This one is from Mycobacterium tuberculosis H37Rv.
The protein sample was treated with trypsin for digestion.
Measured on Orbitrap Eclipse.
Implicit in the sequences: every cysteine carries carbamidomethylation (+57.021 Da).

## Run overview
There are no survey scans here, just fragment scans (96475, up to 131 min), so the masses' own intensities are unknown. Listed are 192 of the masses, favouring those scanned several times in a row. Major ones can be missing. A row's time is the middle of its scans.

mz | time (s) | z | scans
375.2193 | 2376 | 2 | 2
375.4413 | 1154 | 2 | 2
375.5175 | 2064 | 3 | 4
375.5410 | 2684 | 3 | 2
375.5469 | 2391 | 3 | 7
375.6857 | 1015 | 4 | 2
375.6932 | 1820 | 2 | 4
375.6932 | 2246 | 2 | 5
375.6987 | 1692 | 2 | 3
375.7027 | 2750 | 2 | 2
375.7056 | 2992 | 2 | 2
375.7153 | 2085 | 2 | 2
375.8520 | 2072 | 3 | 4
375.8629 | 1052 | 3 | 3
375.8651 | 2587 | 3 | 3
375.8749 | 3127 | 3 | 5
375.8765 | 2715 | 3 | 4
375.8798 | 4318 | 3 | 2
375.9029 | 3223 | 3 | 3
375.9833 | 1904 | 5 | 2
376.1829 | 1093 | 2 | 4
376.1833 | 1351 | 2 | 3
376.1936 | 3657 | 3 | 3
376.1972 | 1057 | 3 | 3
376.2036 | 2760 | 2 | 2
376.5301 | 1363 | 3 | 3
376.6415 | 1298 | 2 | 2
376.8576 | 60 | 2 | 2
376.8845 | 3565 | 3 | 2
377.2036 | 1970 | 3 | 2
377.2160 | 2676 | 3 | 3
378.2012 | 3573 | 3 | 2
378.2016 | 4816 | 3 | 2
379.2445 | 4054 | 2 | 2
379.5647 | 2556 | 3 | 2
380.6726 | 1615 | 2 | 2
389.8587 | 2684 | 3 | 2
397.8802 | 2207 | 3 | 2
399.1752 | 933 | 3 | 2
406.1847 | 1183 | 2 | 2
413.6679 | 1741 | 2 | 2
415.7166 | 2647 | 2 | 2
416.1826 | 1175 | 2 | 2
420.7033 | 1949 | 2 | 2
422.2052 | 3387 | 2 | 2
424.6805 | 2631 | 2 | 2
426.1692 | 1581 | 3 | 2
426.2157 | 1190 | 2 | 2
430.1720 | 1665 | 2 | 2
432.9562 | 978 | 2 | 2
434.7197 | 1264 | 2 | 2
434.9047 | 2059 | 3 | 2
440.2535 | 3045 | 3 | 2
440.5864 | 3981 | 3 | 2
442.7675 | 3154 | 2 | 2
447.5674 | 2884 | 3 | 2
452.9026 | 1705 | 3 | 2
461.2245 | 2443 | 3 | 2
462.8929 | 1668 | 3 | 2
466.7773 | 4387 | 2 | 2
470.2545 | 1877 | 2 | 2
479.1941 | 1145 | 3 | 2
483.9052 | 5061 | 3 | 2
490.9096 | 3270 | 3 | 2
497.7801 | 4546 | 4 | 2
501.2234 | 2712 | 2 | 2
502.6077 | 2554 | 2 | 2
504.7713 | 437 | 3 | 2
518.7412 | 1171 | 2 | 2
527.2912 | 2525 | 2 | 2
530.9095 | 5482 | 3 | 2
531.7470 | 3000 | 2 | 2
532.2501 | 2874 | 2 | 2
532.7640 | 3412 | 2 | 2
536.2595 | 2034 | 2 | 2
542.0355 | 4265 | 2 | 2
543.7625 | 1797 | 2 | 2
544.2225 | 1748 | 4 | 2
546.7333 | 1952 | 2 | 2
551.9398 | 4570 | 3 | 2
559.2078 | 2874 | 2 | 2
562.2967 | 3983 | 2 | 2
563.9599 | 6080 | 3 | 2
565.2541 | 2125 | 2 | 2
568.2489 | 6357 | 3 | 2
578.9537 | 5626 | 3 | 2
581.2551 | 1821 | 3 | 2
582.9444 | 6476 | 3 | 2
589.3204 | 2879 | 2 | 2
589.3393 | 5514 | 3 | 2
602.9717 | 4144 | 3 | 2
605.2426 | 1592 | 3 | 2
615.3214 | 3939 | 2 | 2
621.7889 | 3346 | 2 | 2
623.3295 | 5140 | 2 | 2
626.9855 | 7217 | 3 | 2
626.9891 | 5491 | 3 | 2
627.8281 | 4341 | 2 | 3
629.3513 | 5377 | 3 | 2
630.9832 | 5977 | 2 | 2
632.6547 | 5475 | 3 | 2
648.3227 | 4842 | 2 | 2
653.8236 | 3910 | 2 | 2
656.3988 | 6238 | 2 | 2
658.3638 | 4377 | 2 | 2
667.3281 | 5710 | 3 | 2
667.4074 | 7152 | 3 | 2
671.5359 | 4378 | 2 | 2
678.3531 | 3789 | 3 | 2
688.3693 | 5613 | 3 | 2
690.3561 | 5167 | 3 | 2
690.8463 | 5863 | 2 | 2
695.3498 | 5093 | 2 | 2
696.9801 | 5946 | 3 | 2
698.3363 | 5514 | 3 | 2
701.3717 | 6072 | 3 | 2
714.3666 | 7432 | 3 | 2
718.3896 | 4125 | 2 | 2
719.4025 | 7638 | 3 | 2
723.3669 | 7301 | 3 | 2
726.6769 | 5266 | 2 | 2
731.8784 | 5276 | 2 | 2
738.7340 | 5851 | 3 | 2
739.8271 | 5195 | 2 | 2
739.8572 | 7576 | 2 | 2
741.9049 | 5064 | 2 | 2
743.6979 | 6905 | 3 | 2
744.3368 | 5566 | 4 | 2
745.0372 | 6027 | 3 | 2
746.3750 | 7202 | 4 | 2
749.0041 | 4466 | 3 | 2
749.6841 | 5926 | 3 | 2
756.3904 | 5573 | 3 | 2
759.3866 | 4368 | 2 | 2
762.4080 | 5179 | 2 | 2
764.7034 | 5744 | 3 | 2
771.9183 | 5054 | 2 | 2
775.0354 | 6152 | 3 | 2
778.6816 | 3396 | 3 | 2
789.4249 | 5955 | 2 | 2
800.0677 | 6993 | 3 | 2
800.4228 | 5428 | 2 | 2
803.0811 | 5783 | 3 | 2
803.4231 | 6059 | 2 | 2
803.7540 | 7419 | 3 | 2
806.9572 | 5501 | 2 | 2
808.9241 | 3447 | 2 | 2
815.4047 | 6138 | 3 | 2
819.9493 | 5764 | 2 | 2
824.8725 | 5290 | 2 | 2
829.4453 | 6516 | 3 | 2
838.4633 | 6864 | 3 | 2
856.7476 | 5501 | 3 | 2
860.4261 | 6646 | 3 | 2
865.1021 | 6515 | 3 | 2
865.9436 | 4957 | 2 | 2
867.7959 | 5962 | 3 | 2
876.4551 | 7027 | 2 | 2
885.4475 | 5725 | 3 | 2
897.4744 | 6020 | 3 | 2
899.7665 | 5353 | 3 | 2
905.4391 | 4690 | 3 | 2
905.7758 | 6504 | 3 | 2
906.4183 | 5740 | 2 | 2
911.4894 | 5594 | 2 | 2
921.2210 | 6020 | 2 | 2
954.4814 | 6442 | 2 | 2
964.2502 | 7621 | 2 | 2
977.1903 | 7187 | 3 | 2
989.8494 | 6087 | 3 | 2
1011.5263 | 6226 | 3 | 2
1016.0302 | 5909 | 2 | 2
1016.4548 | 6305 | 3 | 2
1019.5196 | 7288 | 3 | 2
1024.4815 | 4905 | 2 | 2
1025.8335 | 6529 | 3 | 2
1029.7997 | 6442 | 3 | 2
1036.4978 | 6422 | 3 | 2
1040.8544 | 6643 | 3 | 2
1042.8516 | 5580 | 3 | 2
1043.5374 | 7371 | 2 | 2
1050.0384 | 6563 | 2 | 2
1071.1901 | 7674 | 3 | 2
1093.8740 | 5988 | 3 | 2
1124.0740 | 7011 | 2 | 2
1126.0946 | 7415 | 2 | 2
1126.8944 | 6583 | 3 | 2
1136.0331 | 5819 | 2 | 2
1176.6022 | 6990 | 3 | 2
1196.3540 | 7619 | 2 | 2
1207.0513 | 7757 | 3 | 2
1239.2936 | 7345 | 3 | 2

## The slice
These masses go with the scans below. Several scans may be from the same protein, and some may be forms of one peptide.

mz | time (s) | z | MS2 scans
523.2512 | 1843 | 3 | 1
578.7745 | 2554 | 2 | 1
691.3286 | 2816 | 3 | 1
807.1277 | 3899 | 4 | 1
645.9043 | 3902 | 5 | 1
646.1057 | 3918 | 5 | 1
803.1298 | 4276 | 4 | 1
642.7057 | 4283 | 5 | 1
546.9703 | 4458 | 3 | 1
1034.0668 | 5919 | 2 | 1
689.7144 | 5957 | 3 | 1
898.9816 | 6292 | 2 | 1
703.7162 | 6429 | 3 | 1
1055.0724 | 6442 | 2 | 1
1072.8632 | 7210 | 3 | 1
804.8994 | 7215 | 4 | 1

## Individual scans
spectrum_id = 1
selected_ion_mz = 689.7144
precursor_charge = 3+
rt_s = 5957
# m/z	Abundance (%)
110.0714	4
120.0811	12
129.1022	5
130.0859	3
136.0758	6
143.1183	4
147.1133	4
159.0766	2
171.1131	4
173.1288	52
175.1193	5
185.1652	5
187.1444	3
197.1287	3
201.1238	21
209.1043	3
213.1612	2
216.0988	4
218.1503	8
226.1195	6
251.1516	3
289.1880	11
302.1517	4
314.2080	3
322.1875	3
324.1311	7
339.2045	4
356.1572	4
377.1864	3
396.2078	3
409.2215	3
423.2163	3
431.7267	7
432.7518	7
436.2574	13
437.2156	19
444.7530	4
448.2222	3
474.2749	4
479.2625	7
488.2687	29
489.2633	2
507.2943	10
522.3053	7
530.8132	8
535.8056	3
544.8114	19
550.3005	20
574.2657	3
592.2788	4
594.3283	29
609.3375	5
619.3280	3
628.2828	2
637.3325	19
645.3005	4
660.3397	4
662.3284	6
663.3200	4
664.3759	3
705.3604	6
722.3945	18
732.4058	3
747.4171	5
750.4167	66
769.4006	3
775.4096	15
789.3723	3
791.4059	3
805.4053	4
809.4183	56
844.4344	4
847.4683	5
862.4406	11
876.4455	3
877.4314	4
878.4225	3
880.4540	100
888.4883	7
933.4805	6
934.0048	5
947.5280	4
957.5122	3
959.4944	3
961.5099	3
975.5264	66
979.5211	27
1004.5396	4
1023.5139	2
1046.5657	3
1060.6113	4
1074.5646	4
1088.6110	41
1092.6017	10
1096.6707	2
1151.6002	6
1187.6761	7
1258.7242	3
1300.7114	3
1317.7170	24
Fragment matches:
110.0714,immonium H
120.0811,immonium F
129.1022,y1-H2O
130.0859,y1-NH3
143.1183,internal VA-CO
147.1133,y1
159.0766,internal AS
171.1131,internal VA
173.1288,a2
185.1652,internal LV-CO
201.1238,b2
209.1043,internal AH
213.1612,internal LV
216.0988,internal SQ
218.1503,y2
226.1195,internal PQ
251.1516,internal HI
289.1880,y3
314.2080,b3
322.1875,internal AHI
324.1311,internal DAH
339.2045,internal IPQ
396.2078,y8-H2O 2+
431.7267,y9-H2O 2+
436.2574,y4
437.2156,internal LDAH
479.2625,b9-H2O 2+
488.2687,b9 2+
507.2943,y5
535.8056,b10-H2O 2+
544.8114,b10 2+
594.3283,y6
609.3375,a6
619.3280,b6-H2O
637.3325,b6
664.3759,b13-H2O 2+
705.3604,y7-NH3
732.4058,b7-H2O
750.4167,b7
791.4059,y8-H2O
809.4183,y8
847.4683,b8
862.4406,y9-H2O
880.4540,y9
934.0048,y18 2+
947.5280,a9
957.5122,b9-H2O
961.5099,y10-H2O
975.5264,b9
979.5211,y10
1060.6113,a10
1088.6110,b10
1092.6017,y11
1187.6761,b11
1258.7242,b12
1317.7170,y13
Assignment: SLLDAHIPQLVASQSAFAAK
Conf.: firm

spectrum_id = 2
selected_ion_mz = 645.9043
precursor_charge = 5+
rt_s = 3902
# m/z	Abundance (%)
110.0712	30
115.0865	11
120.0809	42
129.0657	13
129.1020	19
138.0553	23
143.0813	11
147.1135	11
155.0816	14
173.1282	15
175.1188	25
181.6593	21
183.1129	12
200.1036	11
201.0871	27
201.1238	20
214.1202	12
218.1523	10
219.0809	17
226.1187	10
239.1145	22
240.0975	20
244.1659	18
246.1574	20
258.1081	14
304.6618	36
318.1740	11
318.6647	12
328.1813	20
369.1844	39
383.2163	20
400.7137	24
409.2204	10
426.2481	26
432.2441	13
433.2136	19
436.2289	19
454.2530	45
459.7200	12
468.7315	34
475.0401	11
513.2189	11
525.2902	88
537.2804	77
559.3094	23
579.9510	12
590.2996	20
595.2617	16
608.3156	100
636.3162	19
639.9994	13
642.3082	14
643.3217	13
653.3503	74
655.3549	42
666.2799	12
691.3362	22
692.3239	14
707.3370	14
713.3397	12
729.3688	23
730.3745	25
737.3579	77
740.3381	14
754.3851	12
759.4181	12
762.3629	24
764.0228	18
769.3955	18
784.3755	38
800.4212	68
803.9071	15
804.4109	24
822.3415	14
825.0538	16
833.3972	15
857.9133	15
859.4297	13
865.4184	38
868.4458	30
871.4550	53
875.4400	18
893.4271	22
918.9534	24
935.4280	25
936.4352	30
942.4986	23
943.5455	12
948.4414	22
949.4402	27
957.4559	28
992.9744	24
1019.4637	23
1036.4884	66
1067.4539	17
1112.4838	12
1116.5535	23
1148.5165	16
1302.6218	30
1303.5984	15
Fragment matches:
110.0712,immonium H
115.0865,internal AA-CO
120.0809,immonium F
143.0813,internal AA
175.1188,y1
200.1036,internal QA
201.0871,internal AE
219.0809,internal AM[+15.9949]
239.1145,b2
240.0975,internal EQ-H2O
246.1574,y2
258.1081,internal EQ
304.6618,b6 2+
318.6647,y6-NH3 2+
369.1844,b7 2+
383.2163,y3
400.7137,y7 2+
409.2204,b4
433.2136,b8 2+
436.2289,y8 2+
454.2530,y4
459.7200,b9-H2O 2+
468.7315,b9 2+
525.2902,y5
537.2804,b5
590.2996,b6-H2O
608.3156,b6
636.3162,y6-NH3
642.3082,prec-H2O 5+
653.3503,y6
691.3362,y20 3+
707.3370,y14-NH3 2+
737.3579,b7
740.3381,y21 3+
764.0228,y22 3+
784.3755,y15 2+
800.4212,y7
857.9133,y16 2+
865.4184,b8
871.4550,y8
893.4271,y17 2+
942.4986,y9
948.4414,b28 3+
957.4559,y18 2+
992.9744,y19 2+
1036.4884,y20 2+
1116.5535,y11
1302.6218,y13
Assignment: HTIGQAEQAAM[+15.9949]SAQAFHQGESSAAFQAAHAR
Conf.: firm
Probable co-eluting peptide: YHEYGTAIMVNPPGTQR/3 at m/z 645.31, with y6 655.3549, y7 769.3955, b7 822.3415, b8 935.4280

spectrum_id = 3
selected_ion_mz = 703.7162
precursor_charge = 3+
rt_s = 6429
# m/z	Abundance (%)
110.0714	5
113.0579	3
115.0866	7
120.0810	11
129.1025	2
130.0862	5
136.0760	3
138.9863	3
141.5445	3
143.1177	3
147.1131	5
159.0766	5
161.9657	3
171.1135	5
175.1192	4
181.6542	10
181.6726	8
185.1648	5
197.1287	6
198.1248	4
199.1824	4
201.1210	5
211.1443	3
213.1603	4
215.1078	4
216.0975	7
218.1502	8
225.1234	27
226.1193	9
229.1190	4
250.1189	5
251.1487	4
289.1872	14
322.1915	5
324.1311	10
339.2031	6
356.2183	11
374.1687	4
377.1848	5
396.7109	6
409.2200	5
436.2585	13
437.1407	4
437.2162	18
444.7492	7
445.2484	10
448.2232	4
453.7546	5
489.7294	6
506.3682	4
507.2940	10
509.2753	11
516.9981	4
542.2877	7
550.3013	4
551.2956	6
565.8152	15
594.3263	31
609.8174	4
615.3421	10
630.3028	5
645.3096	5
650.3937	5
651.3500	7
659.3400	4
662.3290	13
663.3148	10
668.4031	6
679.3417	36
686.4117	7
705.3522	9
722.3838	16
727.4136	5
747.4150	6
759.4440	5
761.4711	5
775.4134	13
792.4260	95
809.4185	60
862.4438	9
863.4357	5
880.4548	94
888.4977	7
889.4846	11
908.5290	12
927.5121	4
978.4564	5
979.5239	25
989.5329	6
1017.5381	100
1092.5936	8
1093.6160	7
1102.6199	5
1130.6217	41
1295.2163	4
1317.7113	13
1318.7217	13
Against scan 1, the neutral mass is about 42.01 Da heavier. Recurring here: scan 1's y3, y4, y5, y6, y8, y9, y10 and y13. Moved by the same mass: scan 1's b3 to 356.2183, b6 to 679.3417, b7 to 792.4260, b8 to 889.4846, b9 to 1017.5381.
Fragment matches:
110.0714,immonium H
120.0810,immonium F
129.1025,y1-H2O
130.0862,y1-NH3
143.1177,internal VA-CO
147.1131,y1
159.0766,internal AS
171.1135,internal VA
185.1648,internal LV-CO
198.1248,internal PQ-CO
201.1210,y2-NH3
211.1443,internal IP
213.1603,internal LV
216.0975,internal SQ
218.1502,y2
225.1234,b2-H2O
226.1193,internal PQ
229.1190,internal LD
251.1487,internal HI
289.1872,y3
324.1311,internal DAH
339.2031,internal IPQ
356.2183,b3
374.1687,internal ASQS
377.1848,internal SAFA
436.2585,y4
437.2162,internal LDAH
445.2484,b8 2+
507.2940,y5
509.2753,b9 2+
542.2877,b5
565.8152,b10 2+
594.3263,y6
651.3500,a6
679.3417,b6
705.3522,y7-NH3
722.3838,y7
792.4260,b7
809.4185,y8
862.4438,y9-H2O
863.4357,y9-NH3
880.4548,y9
889.4846,b8
979.5239,y10
1017.5381,b9
1130.6217,b10
1317.7113,y13
1318.7217,y13 isotope
Assignment: [+42.0106]-SLLDAHIPQLVASQSAFAAK
Conf.: firm

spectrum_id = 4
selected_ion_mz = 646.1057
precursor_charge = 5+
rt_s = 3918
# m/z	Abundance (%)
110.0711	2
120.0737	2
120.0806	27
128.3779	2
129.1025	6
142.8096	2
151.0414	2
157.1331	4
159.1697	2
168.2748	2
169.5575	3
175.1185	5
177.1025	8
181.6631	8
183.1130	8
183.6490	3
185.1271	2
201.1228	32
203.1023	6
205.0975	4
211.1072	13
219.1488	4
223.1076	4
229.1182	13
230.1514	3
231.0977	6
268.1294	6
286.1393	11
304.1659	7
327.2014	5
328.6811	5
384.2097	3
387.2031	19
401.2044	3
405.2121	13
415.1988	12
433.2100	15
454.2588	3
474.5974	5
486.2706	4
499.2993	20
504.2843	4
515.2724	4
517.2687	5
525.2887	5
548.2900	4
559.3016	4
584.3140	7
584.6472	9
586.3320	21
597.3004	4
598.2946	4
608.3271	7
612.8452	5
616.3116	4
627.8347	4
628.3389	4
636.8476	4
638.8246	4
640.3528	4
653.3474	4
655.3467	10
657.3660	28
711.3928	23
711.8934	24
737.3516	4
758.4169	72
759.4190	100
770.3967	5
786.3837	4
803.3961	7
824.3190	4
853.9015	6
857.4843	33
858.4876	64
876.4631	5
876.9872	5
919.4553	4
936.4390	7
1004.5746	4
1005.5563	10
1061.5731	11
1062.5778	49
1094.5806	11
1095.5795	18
Fragment matches:
110.0711,immonium H
120.0806,immonium F
175.1185,y1
433.2100,b8 2+
454.2588,y4
515.2724,y10 2+
525.2887,y5
608.3271,b6
653.3474,y6
737.3516,b7
936.4390,b9
Assignment: HTIGQAEQAAM[+15.9949]SAQAFHQGESSAAFQAAHAR selected as M+1
Conf.: tentative

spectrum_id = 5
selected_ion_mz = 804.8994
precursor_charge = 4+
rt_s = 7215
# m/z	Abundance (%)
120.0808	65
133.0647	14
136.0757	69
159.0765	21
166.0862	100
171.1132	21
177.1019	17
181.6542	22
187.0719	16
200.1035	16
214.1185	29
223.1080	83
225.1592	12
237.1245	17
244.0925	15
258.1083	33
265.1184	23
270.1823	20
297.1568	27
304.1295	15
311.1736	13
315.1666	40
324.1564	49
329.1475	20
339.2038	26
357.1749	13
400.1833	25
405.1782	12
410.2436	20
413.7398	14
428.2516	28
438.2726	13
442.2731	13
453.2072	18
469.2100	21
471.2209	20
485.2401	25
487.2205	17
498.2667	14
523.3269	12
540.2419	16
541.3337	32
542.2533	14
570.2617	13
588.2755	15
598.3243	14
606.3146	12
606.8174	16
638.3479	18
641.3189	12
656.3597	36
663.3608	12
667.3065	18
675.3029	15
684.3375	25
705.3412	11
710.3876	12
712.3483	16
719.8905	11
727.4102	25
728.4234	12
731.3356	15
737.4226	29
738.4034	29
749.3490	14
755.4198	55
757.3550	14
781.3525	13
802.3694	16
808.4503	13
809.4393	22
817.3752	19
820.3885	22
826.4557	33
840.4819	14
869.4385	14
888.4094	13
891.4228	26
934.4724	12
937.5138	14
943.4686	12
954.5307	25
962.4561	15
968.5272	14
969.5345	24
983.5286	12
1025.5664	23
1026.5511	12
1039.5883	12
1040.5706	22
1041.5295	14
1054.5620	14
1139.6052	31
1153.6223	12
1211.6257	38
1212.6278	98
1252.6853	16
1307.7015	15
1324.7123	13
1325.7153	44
Fragment matches:
120.0808,immonium F
136.0757,immonium Y
159.0765,internal GT
166.0862,y1
171.1132,internal VA
187.0719,internal GE
200.1035,internal AQ
214.1185,b2
223.1080,y2
237.1245,internal TY-CO
258.1083,internal GEA
265.1184,internal TY
297.1568,b3-H2O
315.1666,b3
324.1564,y3
329.1475,internal GEAA
357.1749,internal VAAD
410.2436,b4-H2O
428.2516,b4
469.2100,y4-H2O
487.2205,y4
523.3269,b5-H2O
541.3337,b5
570.2617,y5-H2O
588.2755,y5
638.3479,b6-H2O
656.3597,b6
675.3029,y6
737.4226,b7-H2O
738.4034,b7-NH3
755.4198,b7
808.4503,b8-H2O
809.4393,b8-NH3
817.3752,y8
826.4557,b8
888.4094,y9
954.5307,b9
1025.5664,b10
1139.6052,b11
1252.6853,b12
Assignment: VNTLLDVAQANLGEAAGTYVAADAAAASTYTGF
Conf.: firm

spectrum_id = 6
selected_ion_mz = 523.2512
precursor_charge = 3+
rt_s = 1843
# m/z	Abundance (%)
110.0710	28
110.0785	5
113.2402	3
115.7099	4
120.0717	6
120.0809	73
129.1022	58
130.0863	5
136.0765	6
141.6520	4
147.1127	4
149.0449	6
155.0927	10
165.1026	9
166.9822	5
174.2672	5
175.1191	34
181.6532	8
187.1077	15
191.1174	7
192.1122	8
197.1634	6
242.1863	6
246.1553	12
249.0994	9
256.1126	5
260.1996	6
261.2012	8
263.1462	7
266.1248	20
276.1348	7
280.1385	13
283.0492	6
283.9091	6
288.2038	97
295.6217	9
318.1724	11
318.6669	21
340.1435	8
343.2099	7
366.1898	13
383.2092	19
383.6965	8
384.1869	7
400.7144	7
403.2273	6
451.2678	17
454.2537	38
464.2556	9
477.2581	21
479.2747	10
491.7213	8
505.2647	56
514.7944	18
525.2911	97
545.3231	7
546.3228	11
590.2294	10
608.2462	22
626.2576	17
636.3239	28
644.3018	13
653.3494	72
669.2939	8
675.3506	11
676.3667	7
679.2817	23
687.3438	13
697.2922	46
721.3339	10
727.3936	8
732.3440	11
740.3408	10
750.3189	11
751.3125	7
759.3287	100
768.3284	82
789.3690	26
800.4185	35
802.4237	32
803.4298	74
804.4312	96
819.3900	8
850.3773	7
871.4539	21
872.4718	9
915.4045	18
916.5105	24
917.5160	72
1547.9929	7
Compared with scan 2, the neutral mass is about 1657.75 Da lighter. The peaks in common include scan 2's y1, y2, y4, y5, y6, y7, y7 2+ and y8.
Fragment matches:
110.0710,immonium H
120.0809,immonium F
175.1191,y1
192.1122,y3 2+
246.1553,y2
249.0994,b2-NH3
263.1462,y5 2+
266.1248,b2
276.1348,internal FQ
318.6669,y6-NH3 2+
340.1435,b7-H2O 2+
366.1898,y3-NH3
400.7144,y7 2+
454.2537,y4
525.2911,y5
608.2462,b6-H2O
626.2576,b6
636.3239,y6-NH3
653.3494,y6
669.2939,a7
679.2817,b7-H2O
697.2922,b7
750.3189,b8-H2O
751.3125,b8-NH3
768.3284,b8
800.4185,y7
871.4539,y8
915.4045,b9
Assignment: HQGESSAAFQAAHAR
Conf.: firm

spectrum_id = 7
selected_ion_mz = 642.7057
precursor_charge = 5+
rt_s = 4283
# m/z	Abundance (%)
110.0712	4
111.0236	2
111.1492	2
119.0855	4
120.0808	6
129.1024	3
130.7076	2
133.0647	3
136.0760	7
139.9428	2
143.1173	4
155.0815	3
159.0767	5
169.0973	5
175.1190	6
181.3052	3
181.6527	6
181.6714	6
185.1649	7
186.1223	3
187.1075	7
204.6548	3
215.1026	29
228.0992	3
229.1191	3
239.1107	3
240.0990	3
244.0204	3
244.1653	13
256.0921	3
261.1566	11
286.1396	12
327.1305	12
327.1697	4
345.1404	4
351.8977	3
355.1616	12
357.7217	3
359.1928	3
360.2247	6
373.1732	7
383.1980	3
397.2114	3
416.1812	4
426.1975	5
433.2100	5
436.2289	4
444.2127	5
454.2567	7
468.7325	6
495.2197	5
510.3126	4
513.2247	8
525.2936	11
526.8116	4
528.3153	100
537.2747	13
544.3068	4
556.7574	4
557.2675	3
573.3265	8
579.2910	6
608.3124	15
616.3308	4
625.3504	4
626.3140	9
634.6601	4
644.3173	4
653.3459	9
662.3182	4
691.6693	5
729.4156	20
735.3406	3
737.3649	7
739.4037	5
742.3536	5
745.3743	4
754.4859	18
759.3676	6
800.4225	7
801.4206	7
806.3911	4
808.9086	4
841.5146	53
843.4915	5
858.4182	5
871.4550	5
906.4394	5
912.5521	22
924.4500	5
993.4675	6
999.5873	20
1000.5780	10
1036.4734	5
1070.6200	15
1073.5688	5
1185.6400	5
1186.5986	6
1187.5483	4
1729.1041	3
Against scan 2, this peptide measures about 15.99 Da lighter. The peaks in common include scan 2's y1, y4, y5, y6, y7, y8, y8 2+ and y20 2+.
Fragment matches:
110.0712,immonium H
120.0808,immonium F
175.1190,y1
239.1107,b2
433.2100,b8 2+
436.2289,y8 2+
454.2567,y4
468.7325,b9 2+
525.2936,y5
537.2747,b5
608.3124,b6
653.3459,y6
662.3182,y19 3+
737.3649,b7
800.4225,y7
871.4550,y8
1036.4734,y20 2+
Assignment: HTIGQAEQAAMSAQAFHQGESSAAFQAAHAR
Conf.: good
Probable co-eluting peptide: VDASASLIPAVNK/2 at m/z 642.86, with b2 215.1026, y2 261.1566, b3 286.1396, y3 360.2247, b4 373.1732, y5 528.3153, y7 754.4859, y8 841.5146, y9 912.5521, y10 999.5873, y11 1070.6200, y12 1185.6400

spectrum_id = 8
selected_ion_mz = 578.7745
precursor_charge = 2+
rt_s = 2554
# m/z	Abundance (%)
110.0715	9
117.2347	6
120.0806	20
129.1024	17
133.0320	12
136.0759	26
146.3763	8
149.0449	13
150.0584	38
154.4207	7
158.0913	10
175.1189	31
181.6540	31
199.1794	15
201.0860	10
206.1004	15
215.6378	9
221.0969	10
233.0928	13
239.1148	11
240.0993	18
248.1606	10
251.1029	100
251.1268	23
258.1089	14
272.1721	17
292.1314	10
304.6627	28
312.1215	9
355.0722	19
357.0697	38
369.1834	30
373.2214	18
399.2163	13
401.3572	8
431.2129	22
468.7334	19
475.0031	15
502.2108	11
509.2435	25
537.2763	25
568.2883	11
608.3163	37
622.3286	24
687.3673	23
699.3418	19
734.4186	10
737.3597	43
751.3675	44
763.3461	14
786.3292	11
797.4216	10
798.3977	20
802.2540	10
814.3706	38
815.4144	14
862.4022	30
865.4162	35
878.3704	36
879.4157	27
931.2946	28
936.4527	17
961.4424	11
Against scan 7, this peptide measures about 2052.96 Da lighter. Recurring here: scan 7's b2, b5, b6, b7 and b9 2+.
Fragment matches:
110.0715,immonium H
150.0584,y1
221.0969,y2
239.1148,b2
292.1314,y3
304.6627,b6 2+
369.1834,b7 2+
468.7334,b9 2+
537.2763,b5
608.3163,b6
737.3597,b7
865.4162,b8
936.4527,b9
Assignment: HTIGQAEQAAM
Conf.: firm

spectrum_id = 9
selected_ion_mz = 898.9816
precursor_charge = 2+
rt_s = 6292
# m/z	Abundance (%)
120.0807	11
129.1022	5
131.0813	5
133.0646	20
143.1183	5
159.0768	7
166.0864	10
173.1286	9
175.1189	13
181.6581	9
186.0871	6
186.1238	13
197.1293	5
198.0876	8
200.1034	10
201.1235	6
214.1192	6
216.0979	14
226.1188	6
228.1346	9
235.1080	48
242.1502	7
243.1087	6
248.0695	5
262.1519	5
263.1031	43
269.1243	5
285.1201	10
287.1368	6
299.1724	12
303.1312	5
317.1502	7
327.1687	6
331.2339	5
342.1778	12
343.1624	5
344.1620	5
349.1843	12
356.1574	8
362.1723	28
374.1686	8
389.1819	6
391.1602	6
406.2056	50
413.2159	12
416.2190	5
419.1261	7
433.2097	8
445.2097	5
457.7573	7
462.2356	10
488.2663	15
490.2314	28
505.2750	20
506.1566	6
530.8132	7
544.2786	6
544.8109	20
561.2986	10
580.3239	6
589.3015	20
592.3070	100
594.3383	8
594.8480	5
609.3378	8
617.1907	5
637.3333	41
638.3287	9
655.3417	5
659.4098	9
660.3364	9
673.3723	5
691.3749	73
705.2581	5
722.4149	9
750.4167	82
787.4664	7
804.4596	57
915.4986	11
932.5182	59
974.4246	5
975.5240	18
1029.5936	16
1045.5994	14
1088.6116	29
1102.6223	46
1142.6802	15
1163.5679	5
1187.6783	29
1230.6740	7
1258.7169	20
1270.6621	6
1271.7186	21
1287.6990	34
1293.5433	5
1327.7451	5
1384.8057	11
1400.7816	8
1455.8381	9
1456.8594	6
Against scan 1, this peptide measures about 270.17 Da lighter. Shared peaks include that scan's b6, b7, b9, b9 2+, b10, b10 2+, b11 and b12. Shifted by that mass: that scan's y4 to 166.0864 (y1 here).
Fragment matches:
120.0807,immonium F
166.0864,y1
173.1286,a2
201.1235,b2
269.1243,internal ASQ-H2O
285.1201,internal SQS-H2O
287.1368,internal ASQ
303.1312,internal SQS
374.1686,internal ASQS
488.2663,b9 2+
544.8109,b10 2+
594.3383,b11 2+
609.3378,a6
637.3333,b6
673.3723,b13 2+
722.4149,a7
750.4167,b7
975.5240,b9
1088.6116,b10
1187.6783,b11
1258.7169,b12
1327.7451,b13-H2O
Assignment: SLLDAHIPQLVASQSAF
Conf.: firm

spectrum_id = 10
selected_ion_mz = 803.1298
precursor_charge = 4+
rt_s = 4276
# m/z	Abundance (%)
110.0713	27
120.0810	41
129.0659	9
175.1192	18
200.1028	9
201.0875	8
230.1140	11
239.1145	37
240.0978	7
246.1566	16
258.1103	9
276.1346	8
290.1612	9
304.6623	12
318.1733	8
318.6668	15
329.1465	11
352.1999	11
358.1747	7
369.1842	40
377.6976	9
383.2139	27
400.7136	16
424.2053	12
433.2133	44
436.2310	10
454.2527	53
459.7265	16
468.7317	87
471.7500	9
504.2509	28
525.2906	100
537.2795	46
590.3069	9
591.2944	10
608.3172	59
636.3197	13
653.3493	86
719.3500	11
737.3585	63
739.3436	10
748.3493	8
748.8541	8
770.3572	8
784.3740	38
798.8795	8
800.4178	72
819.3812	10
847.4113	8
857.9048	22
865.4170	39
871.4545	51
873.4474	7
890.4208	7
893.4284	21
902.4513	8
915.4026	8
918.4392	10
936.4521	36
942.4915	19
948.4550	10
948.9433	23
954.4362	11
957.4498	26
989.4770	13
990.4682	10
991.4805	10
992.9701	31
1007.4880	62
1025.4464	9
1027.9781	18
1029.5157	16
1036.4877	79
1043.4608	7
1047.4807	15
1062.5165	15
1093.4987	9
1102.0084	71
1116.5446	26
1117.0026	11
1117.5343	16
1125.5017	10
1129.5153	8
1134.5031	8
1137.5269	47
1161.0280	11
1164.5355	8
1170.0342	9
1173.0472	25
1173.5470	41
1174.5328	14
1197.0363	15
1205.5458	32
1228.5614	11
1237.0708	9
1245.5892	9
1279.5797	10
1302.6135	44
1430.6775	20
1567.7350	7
The same neutral mass as scan 7, in a different charge state and at about the same time. The peaks in common include scan 7's y1, y4, y5, y6, y7, y8, y8 2+ and y20 2+.
Fragment matches:
110.0713,immonium H
120.0810,immonium F
175.1192,y1
200.1028,internal QA
201.0875,internal AE
230.1140,internal SAA
239.1145,b2
240.0978,internal EQ-H2O
246.1566,y2
258.1103,internal EQ
276.1346,internal FQ
304.6623,b6 2+
318.6668,y6-NH3 2+
329.1465,internal QAE
352.1999,b3
358.1747,internal SAQA
369.1842,b7 2+
383.2139,y3
400.7136,y7 2+
424.2053,b8-H2O 2+
433.2133,b8 2+
436.2310,y8 2+
454.2527,y4
459.7265,b9-H2O 2+
468.7317,b9 2+
471.7500,y9 2+
504.2509,b10 2+
525.2906,y5
537.2795,b5
590.3069,b6-H2O
591.2944,b6-NH3
608.3172,b6
636.3197,y6-NH3
653.3493,y6
719.3500,b7-H2O
737.3585,b7
739.3436,b15-H2O 2+
748.3493,b15 2+
748.8541,b15 2+ isotope
784.3740,y15 2+
798.8795,prec-NH3 4+
800.4178,y7
847.4113,b8-H2O
857.9048,y16 2+
865.4170,b8
871.4545,y8
890.4208,b17 2+
893.4284,y17 2+
918.4392,b9-H2O
936.4521,b9
942.4915,y9
948.4550,y18-H2O 2+
948.9433,y18-NH3 2+
954.4362,b18 2+
957.4498,y18 2+
989.4770,b10-H2O
990.4682,b10-NH3
992.9701,y19 2+
1007.4880,b10
1027.9781,y20-NH3 2+
1029.5157,y10
1036.4877,y20 2+
1047.4807,b20 2+
1093.4987,y21-NH3 2+
1102.0084,y21 2+
1116.5446,y11
1125.5017,b22-H2O 2+
1134.5031,b22 2+
1137.5269,y22 2+
1161.0280,b23-H2O 2+
1164.5355,y23-NH3 2+
1170.0342,b23 2+
1173.0472,y23 2+
1173.5470,y23 2+ isotope
1197.0363,b24-NH3 2+
1205.5458,b24 2+
1228.5614,y12-NH3
1237.0708,y24 2+
1245.5892,y12
1279.5797,b13-NH3
1302.6135,y13
1430.6775,y14
1567.7350,y15
Assignment: HTIGQAEQAAMSAQAFHQGESSAAFQAAHAR
Conf.: firm

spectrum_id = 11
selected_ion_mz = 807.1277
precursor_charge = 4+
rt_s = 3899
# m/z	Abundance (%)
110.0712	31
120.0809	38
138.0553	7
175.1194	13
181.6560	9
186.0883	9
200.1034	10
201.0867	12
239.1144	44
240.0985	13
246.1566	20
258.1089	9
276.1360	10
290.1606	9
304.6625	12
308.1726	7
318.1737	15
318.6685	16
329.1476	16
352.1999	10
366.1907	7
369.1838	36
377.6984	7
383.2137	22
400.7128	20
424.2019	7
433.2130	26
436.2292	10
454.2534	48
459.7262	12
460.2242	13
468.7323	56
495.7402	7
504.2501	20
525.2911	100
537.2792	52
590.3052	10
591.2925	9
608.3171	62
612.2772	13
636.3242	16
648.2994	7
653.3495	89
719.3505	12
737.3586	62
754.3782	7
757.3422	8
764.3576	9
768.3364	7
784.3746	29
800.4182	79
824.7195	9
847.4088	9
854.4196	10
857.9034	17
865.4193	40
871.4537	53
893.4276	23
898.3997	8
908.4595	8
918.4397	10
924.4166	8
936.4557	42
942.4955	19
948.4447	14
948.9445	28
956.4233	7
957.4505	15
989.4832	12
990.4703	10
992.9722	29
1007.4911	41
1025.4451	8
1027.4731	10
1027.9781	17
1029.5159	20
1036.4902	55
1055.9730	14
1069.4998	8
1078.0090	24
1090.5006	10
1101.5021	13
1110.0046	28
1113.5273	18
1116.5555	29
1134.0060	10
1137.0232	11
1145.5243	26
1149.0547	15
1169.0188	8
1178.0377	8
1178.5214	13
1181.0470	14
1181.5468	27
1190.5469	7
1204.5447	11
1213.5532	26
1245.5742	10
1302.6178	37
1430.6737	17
Same neutral mass as scan 2, at another charge and at about the same time. The peaks in common include that scan's y11, y13, y15 2+, y16 2+, y17 2+, y18 2+, y19 2+ and y20 2+.
Fragment matches:
110.0712,immonium H
120.0809,immonium F
175.1194,y1
186.0883,internal GQ
200.1034,internal QA
201.0867,internal AE
239.1144,b2
240.0985,internal EQ-H2O
246.1566,y2
258.1089,internal EQ
276.1360,internal FQ
304.6625,b6 2+
318.6685,y6-NH3 2+
329.1476,internal QAE
352.1999,b3
366.1907,y3-NH3
369.1838,b7 2+
383.2137,y3
400.7128,y7 2+
424.2019,b8-H2O 2+
433.2130,b8 2+
436.2292,y8 2+
454.2534,y4
459.7262,b9-H2O 2+
460.2242,b9-NH3 2+
468.7323,b9 2+
495.7402,b10-NH3 2+
504.2501,b10 2+
525.2911,y5
537.2792,b5
590.3052,b6-H2O
591.2925,b6-NH3
608.3171,b6
612.2772,b12-H2O 2+
636.3242,y6-NH3
653.3495,y6
719.3505,b7-H2O
737.3586,b7
784.3746,y15 2+
800.4182,y7
847.4088,b8-H2O
854.4196,y8-NH3
857.9034,y16 2+
865.4193,b8
871.4537,y8
893.4276,y17 2+
908.4595,a9
918.4397,b9-H2O
936.4557,b9
942.4955,y9
948.4447,b28 3+
948.9445,y18-NH3 2+
957.4505,y18 2+
989.4832,b10-H2O
990.4703,b10-NH3
992.9722,y19 2+
1007.4911,b10
1027.9781,y20-NH3 2+
1029.5159,y10
1036.4902,y20 2+
1078.0090,y21-CH4SO 2+
1101.5021,y21-NH3 2+
1110.0046,y21 2+
1113.5273,y22-CH4SO 2+
1116.5555,y11
1134.0060,b22-NH3 2+
1137.0232,y22-NH3 2+
1145.5243,y22 2+
1169.0188,b23-H2O 2+
1178.0377,b23 2+
1181.0470,y23 2+
1181.5468,y23 2+ isotope
1204.5447,b24-H2O 2+
1213.5532,b24 2+
1302.6178,y13
1430.6737,y14
Assignment: HTIGQAEQAAM[+15.9949]SAQAFHQGESSAAFQAAHAR
Conf.: firm

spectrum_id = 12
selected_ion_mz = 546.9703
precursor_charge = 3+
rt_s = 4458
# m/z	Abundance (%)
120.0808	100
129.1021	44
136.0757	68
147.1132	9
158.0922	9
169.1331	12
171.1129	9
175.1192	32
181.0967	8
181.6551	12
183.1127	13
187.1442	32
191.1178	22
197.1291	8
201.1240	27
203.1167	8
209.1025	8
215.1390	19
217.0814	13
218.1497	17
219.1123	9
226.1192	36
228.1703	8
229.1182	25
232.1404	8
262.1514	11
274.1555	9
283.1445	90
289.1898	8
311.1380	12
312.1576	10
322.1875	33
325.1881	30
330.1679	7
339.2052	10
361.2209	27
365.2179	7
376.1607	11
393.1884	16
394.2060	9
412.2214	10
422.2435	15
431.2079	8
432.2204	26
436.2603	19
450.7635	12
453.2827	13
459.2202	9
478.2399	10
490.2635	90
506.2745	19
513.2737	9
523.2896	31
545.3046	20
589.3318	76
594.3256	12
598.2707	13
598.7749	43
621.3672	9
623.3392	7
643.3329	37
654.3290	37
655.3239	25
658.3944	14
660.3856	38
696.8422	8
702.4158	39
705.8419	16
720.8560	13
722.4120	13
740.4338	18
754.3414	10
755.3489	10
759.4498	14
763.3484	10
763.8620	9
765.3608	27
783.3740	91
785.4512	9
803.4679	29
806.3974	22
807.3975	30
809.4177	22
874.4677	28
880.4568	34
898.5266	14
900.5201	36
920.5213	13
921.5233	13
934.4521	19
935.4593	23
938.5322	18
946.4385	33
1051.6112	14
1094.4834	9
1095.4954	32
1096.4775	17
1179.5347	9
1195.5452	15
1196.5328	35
Compared with scan 1, this peptide measures about 428.23 Da lighter. The peaks in common include that scan's y1, y2, y3, y4, y6, y8 and y9. Moved by the same mass, divided by the ion's charge: scan 1's b6 to 209.1025 (b2 here), b7 to 322.1875 (b3 here), b9 2+ to 274.1555 (b5 2+ here), b10 to 660.3856 (b6 here), b11 to 759.4498 (b7 here).
Fragment matches:
120.0808,immonium F
129.1021,y1-H2O
147.1132,y1
201.1240,y2-NH3
209.1025,b2
218.1497,y2
274.1555,b5 2+
289.1898,y3
322.1875,b3
339.2052,internal IPQ
432.2204,y9-NH3 2+
436.2603,y4
490.2635,y10 2+
523.2896,b10 2+
594.3256,y6
660.3856,b6
759.4498,b7
809.4177,y8
880.4568,y9
Assignment: AHIPQLVASQSAFAAK
Conf.: firm

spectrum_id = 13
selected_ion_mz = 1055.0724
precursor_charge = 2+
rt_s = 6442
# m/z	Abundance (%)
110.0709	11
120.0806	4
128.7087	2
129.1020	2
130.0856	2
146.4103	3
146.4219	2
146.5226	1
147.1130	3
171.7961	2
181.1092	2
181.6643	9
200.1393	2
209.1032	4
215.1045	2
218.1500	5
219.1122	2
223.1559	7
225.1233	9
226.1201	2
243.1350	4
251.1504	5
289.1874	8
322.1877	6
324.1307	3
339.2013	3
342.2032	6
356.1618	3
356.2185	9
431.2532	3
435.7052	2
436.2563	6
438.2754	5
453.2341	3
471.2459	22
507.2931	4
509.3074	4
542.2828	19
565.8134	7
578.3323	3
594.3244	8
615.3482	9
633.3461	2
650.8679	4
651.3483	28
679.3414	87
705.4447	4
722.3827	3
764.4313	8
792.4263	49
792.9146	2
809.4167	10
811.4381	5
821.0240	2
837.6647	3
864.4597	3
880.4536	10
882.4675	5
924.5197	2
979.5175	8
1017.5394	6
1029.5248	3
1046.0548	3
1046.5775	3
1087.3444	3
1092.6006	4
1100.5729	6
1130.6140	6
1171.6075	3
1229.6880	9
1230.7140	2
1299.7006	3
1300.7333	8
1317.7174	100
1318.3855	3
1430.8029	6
Same neutral mass as scan 3, at another charge and at about the same time. Recurring here: that scan's y4, y5, y6, y7, y8, y9, y10 and y13.
Fragment matches:
110.0709,immonium H
120.0806,immonium F
129.1020,y1-H2O
130.0856,y1-NH3
147.1130,y1
181.1092,internal AH-CO
200.1393,y2-H2O
209.1032,internal AH
218.1500,y2
219.1122,internal AF
223.1559,internal HI-CO
225.1233,b2-H2O
226.1201,internal PQ
243.1350,b2
251.1504,internal HI
289.1874,y3
322.1877,internal AHI
324.1307,internal DAH
339.2013,internal IPQ
342.2032,internal LLD
356.2185,b3
436.2563,y4
453.2341,b4-H2O
471.2459,b4
507.2931,y5
509.3074,internal PQLVA
542.2828,b5
565.8134,b10 2+
594.3244,y6
615.3482,b11 2+
650.8679,b12 2+
651.3483,a6
679.3414,b6
722.3827,y7
764.4313,a7
792.4263,b7
809.4167,y8
811.4381,y16-NH3 2+
880.4536,y9
979.5175,y10
1017.5394,b9
1092.6006,y11
1130.6140,b10
1229.6880,b11
1299.7006,y13-H2O
1300.7333,b12
1317.7174,y13
1430.8029,y14
Assignment: [+42.0106]-SLLDAHIPQLVASQSAFAAK
Conf.: firm

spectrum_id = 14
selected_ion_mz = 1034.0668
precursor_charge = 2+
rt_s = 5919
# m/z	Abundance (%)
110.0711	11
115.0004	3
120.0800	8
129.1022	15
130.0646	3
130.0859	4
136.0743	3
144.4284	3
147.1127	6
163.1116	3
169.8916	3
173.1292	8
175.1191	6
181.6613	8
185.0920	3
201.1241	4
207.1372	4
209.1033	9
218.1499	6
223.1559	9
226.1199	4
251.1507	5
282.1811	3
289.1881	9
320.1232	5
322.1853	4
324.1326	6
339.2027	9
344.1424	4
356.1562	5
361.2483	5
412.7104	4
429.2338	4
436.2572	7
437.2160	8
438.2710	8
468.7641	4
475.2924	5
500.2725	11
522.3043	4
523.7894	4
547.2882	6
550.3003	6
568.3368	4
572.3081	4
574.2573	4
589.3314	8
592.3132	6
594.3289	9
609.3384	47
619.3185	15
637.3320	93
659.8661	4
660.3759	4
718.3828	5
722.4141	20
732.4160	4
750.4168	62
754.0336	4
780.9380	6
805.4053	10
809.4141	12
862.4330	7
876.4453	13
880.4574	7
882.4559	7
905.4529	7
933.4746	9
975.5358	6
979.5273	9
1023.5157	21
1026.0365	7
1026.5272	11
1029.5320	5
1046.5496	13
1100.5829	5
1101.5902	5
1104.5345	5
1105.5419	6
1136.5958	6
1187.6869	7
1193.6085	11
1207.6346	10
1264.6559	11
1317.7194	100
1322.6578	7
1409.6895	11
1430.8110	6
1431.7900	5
Same neutral mass as scan 1, at another charge. Recurring here: that scan's y2, y3, y4, y6, y8, y9, y10 and y13.
Fragment matches:
110.0711,immonium H
120.0800,immonium F
129.1022,y1-H2O
130.0859,y1-NH3
147.1127,y1
173.1292,a2
201.1241,b2
209.1033,internal AH
218.1499,y2
223.1559,internal HI-CO
226.1199,internal PQ
251.1507,internal HI
289.1881,y3
324.1326,internal DAH
339.2027,internal IPQ
429.2338,b4
436.2572,y4
437.2160,internal LDAH
438.2710,internal PQLV
500.2725,b5
594.3289,y6
609.3384,a6
619.3185,b6-H2O
637.3320,b6
732.4160,b7-H2O
750.4168,b7
780.9380,b15 2+
809.4141,y8
862.4330,y9-H2O
880.4574,y9
975.5358,b9
979.5273,y10
1187.6869,b11
1317.7194,y13
1430.8110,y14
Assignment: SLLDAHIPQLVASQSAFAAK
Conf.: firm

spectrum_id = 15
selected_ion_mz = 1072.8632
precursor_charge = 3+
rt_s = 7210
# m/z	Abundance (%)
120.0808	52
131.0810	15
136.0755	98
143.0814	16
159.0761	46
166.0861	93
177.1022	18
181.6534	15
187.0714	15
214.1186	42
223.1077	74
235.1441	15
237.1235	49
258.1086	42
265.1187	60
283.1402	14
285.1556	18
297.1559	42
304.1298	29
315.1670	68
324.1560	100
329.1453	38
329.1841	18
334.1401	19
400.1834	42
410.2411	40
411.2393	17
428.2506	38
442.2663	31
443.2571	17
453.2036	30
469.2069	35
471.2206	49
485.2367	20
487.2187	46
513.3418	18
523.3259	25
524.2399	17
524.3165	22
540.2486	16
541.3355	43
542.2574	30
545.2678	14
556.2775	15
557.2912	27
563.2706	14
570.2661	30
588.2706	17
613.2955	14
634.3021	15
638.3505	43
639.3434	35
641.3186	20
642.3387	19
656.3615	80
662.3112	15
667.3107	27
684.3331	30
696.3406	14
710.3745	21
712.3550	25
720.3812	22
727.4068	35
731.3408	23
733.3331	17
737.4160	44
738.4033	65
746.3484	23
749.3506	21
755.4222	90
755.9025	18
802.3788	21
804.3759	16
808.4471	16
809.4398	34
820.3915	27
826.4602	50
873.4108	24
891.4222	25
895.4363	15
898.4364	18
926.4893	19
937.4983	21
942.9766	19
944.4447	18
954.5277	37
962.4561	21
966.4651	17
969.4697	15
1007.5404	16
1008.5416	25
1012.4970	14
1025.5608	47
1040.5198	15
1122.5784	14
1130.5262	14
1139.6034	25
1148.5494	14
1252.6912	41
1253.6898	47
Same neutral mass as scan 5, in a different charge state and at about the same time. The peaks in common include that scan's b10, b11, b12, y1, y2, y3, y4 and y5.
Fragment matches:
120.0808,immonium F
131.0810,internal GT-CO
136.0755,immonium Y
143.0814,internal AA
159.0761,internal GT
166.0861,y1
187.0714,internal GE
214.1186,b2
223.1077,y2
237.1235,internal TY-CO
258.1086,internal GEA
265.1187,internal TY
285.1556,internal NLG
297.1559,b3-H2O
315.1670,b3
324.1560,y3
329.1453,internal GEAA
329.1841,internal NTL
410.2411,b4-H2O
428.2506,b4
442.2663,internal NTLL
469.2069,y4-H2O
487.2187,y4
513.3418,a5
523.3259,b5-H2O
541.3355,b5
588.2706,y5
638.3505,b6-H2O
639.3434,b6-NH3
656.3615,b6
737.4160,b7-H2O
738.4033,b7-NH3
755.4222,b7
808.4471,b8-H2O
809.4398,b8-NH3
826.4602,b8
937.4983,b9-NH3
954.5277,b9
1007.5404,b10-H2O
1008.5416,b10-NH3
1025.5608,b10
1122.5784,b11-NH3
1139.6034,b11
1252.6912,b12
1253.6898,b12 isotope
Assignment: VNTLLDVAQANLGEAAGTYVAADAAAASTYTGF
Conf.: firm

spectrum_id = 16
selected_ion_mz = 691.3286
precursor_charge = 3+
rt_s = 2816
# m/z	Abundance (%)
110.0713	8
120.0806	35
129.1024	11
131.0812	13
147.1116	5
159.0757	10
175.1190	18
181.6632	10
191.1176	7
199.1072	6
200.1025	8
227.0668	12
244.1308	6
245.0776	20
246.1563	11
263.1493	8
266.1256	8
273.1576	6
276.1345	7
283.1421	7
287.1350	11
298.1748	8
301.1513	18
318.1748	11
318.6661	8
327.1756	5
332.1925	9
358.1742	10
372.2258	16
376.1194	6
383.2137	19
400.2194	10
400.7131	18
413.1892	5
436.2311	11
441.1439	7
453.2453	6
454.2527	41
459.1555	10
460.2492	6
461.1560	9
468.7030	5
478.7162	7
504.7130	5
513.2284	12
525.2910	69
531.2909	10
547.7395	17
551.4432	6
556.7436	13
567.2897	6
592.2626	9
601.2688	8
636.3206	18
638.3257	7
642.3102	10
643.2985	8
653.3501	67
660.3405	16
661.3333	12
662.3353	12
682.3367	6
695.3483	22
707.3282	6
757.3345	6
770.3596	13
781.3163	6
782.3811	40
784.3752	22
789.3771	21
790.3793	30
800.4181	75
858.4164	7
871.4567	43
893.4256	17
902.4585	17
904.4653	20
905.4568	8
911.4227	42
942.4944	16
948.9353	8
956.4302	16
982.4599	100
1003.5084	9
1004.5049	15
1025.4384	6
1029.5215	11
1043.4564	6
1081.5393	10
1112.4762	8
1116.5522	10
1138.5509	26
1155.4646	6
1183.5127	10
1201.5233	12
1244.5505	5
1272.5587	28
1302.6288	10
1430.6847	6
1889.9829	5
Against scan 6, the neutral mass is about 504.23 Da heavier. Recurring here: scan 6's y2, y4, y5, y5 2+, y6, y7, y7 2+ and y8. Shifted by that mass: scan 6's b2 to 770.3596 (b7 here), b7 to 1201.5233 (b12 here), b8 to 1272.5587 (b13 here).
Fragment matches:
110.0713,immonium H
120.0806,immonium F
131.0812,a2
159.0757,b2
175.1190,y1
200.1025,internal AQ
246.1563,y2
263.1493,y5 2+
266.1256,internal HQ
276.1345,internal FQ
287.1350,b3
318.6661,y6-NH3 2+
327.1756,y6 2+
358.1742,b4
383.2137,y3
400.7131,y7 2+
436.2311,y8 2+
454.2527,y4
478.7162,b9 2+
513.2284,b10-H2O 2+
525.2910,y5
556.7436,b11-H2O 2+
592.2626,b12-H2O 2+
601.2688,b12 2+
636.3206,y6-NH3
642.3102,b6
643.2985,y13-NH3 2+
653.3501,y6
707.3282,y14-NH3 2+
770.3596,b7
784.3752,y15 2+
800.4181,y7
871.4567,y8
893.4256,y17 2+
942.4944,y9
948.9353,y18-NH3 2+
956.4302,b9
1025.4384,b10-H2O
1029.5215,y10
1043.4564,b10
1112.4762,b11-H2O
1116.5522,y11
1183.5127,b12-H2O
1201.5233,b12
1272.5587,b13
1302.6288,y13
1430.6847,y14
Assignment: SAQAFHQGESSAAFQAAHAR
Conf.: firm

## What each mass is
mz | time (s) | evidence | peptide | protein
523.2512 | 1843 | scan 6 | HQGESSAAFQAAHAR | esxG
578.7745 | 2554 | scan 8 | HTIGQAEQAAM | esxG
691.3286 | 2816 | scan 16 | SAQAFHQGESSAAFQAAHAR | esxG
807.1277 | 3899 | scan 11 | HTIGQAEQAAM[+15.9949]SAQAFHQGESSAAFQAAHAR | esxG
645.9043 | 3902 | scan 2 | HTIGQAEQAAM[+15.9949]SAQAFHQGESSAAFQAAHAR | esxG
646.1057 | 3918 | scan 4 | HTIGQAEQAAM[+15.9949]SAQAFHQGESSAAFQAAHAR selected as M+1 (uncertain) | esxG, if the peptide is right
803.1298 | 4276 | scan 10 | HTIGQAEQAAMSAQAFHQGESSAAFQAAHAR | esxG
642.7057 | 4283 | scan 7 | HTIGQAEQAAMSAQAFHQGESSAAFQAAHAR | esxG
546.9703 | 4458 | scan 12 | AHIPQLVASQSAFAAK | esxG
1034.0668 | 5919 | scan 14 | SLLDAHIPQLVASQSAFAAK | esxG
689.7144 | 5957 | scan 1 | SLLDAHIPQLVASQSAFAAK | esxG
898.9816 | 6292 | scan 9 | SLLDAHIPQLVASQSAF | esxG
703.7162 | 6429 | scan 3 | [+42.0106]-SLLDAHIPQLVASQSAFAAK | esxG
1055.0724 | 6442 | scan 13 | [+42.0106]-SLLDAHIPQLVASQSAFAAK | esxG
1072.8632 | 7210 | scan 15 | VNTLLDVAQANLGEAAGTYVAADAAAASTYTGF | esxG
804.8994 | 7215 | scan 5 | VNTLLDVAQANLGEAAGTYVAADAAAASTYTGF | esxG

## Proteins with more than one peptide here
- Scans 1, 2, 3, 5, 6, 7, 8, 9, 10, 11, 12, 13, 14, 15 and 16: 8 peptides of ESAT-6-like protein EsxG (esxG, O53692). These scans cover residues 2-21, 27-57 and 65-97 of its 97 residues. Scan 4 may belong here too.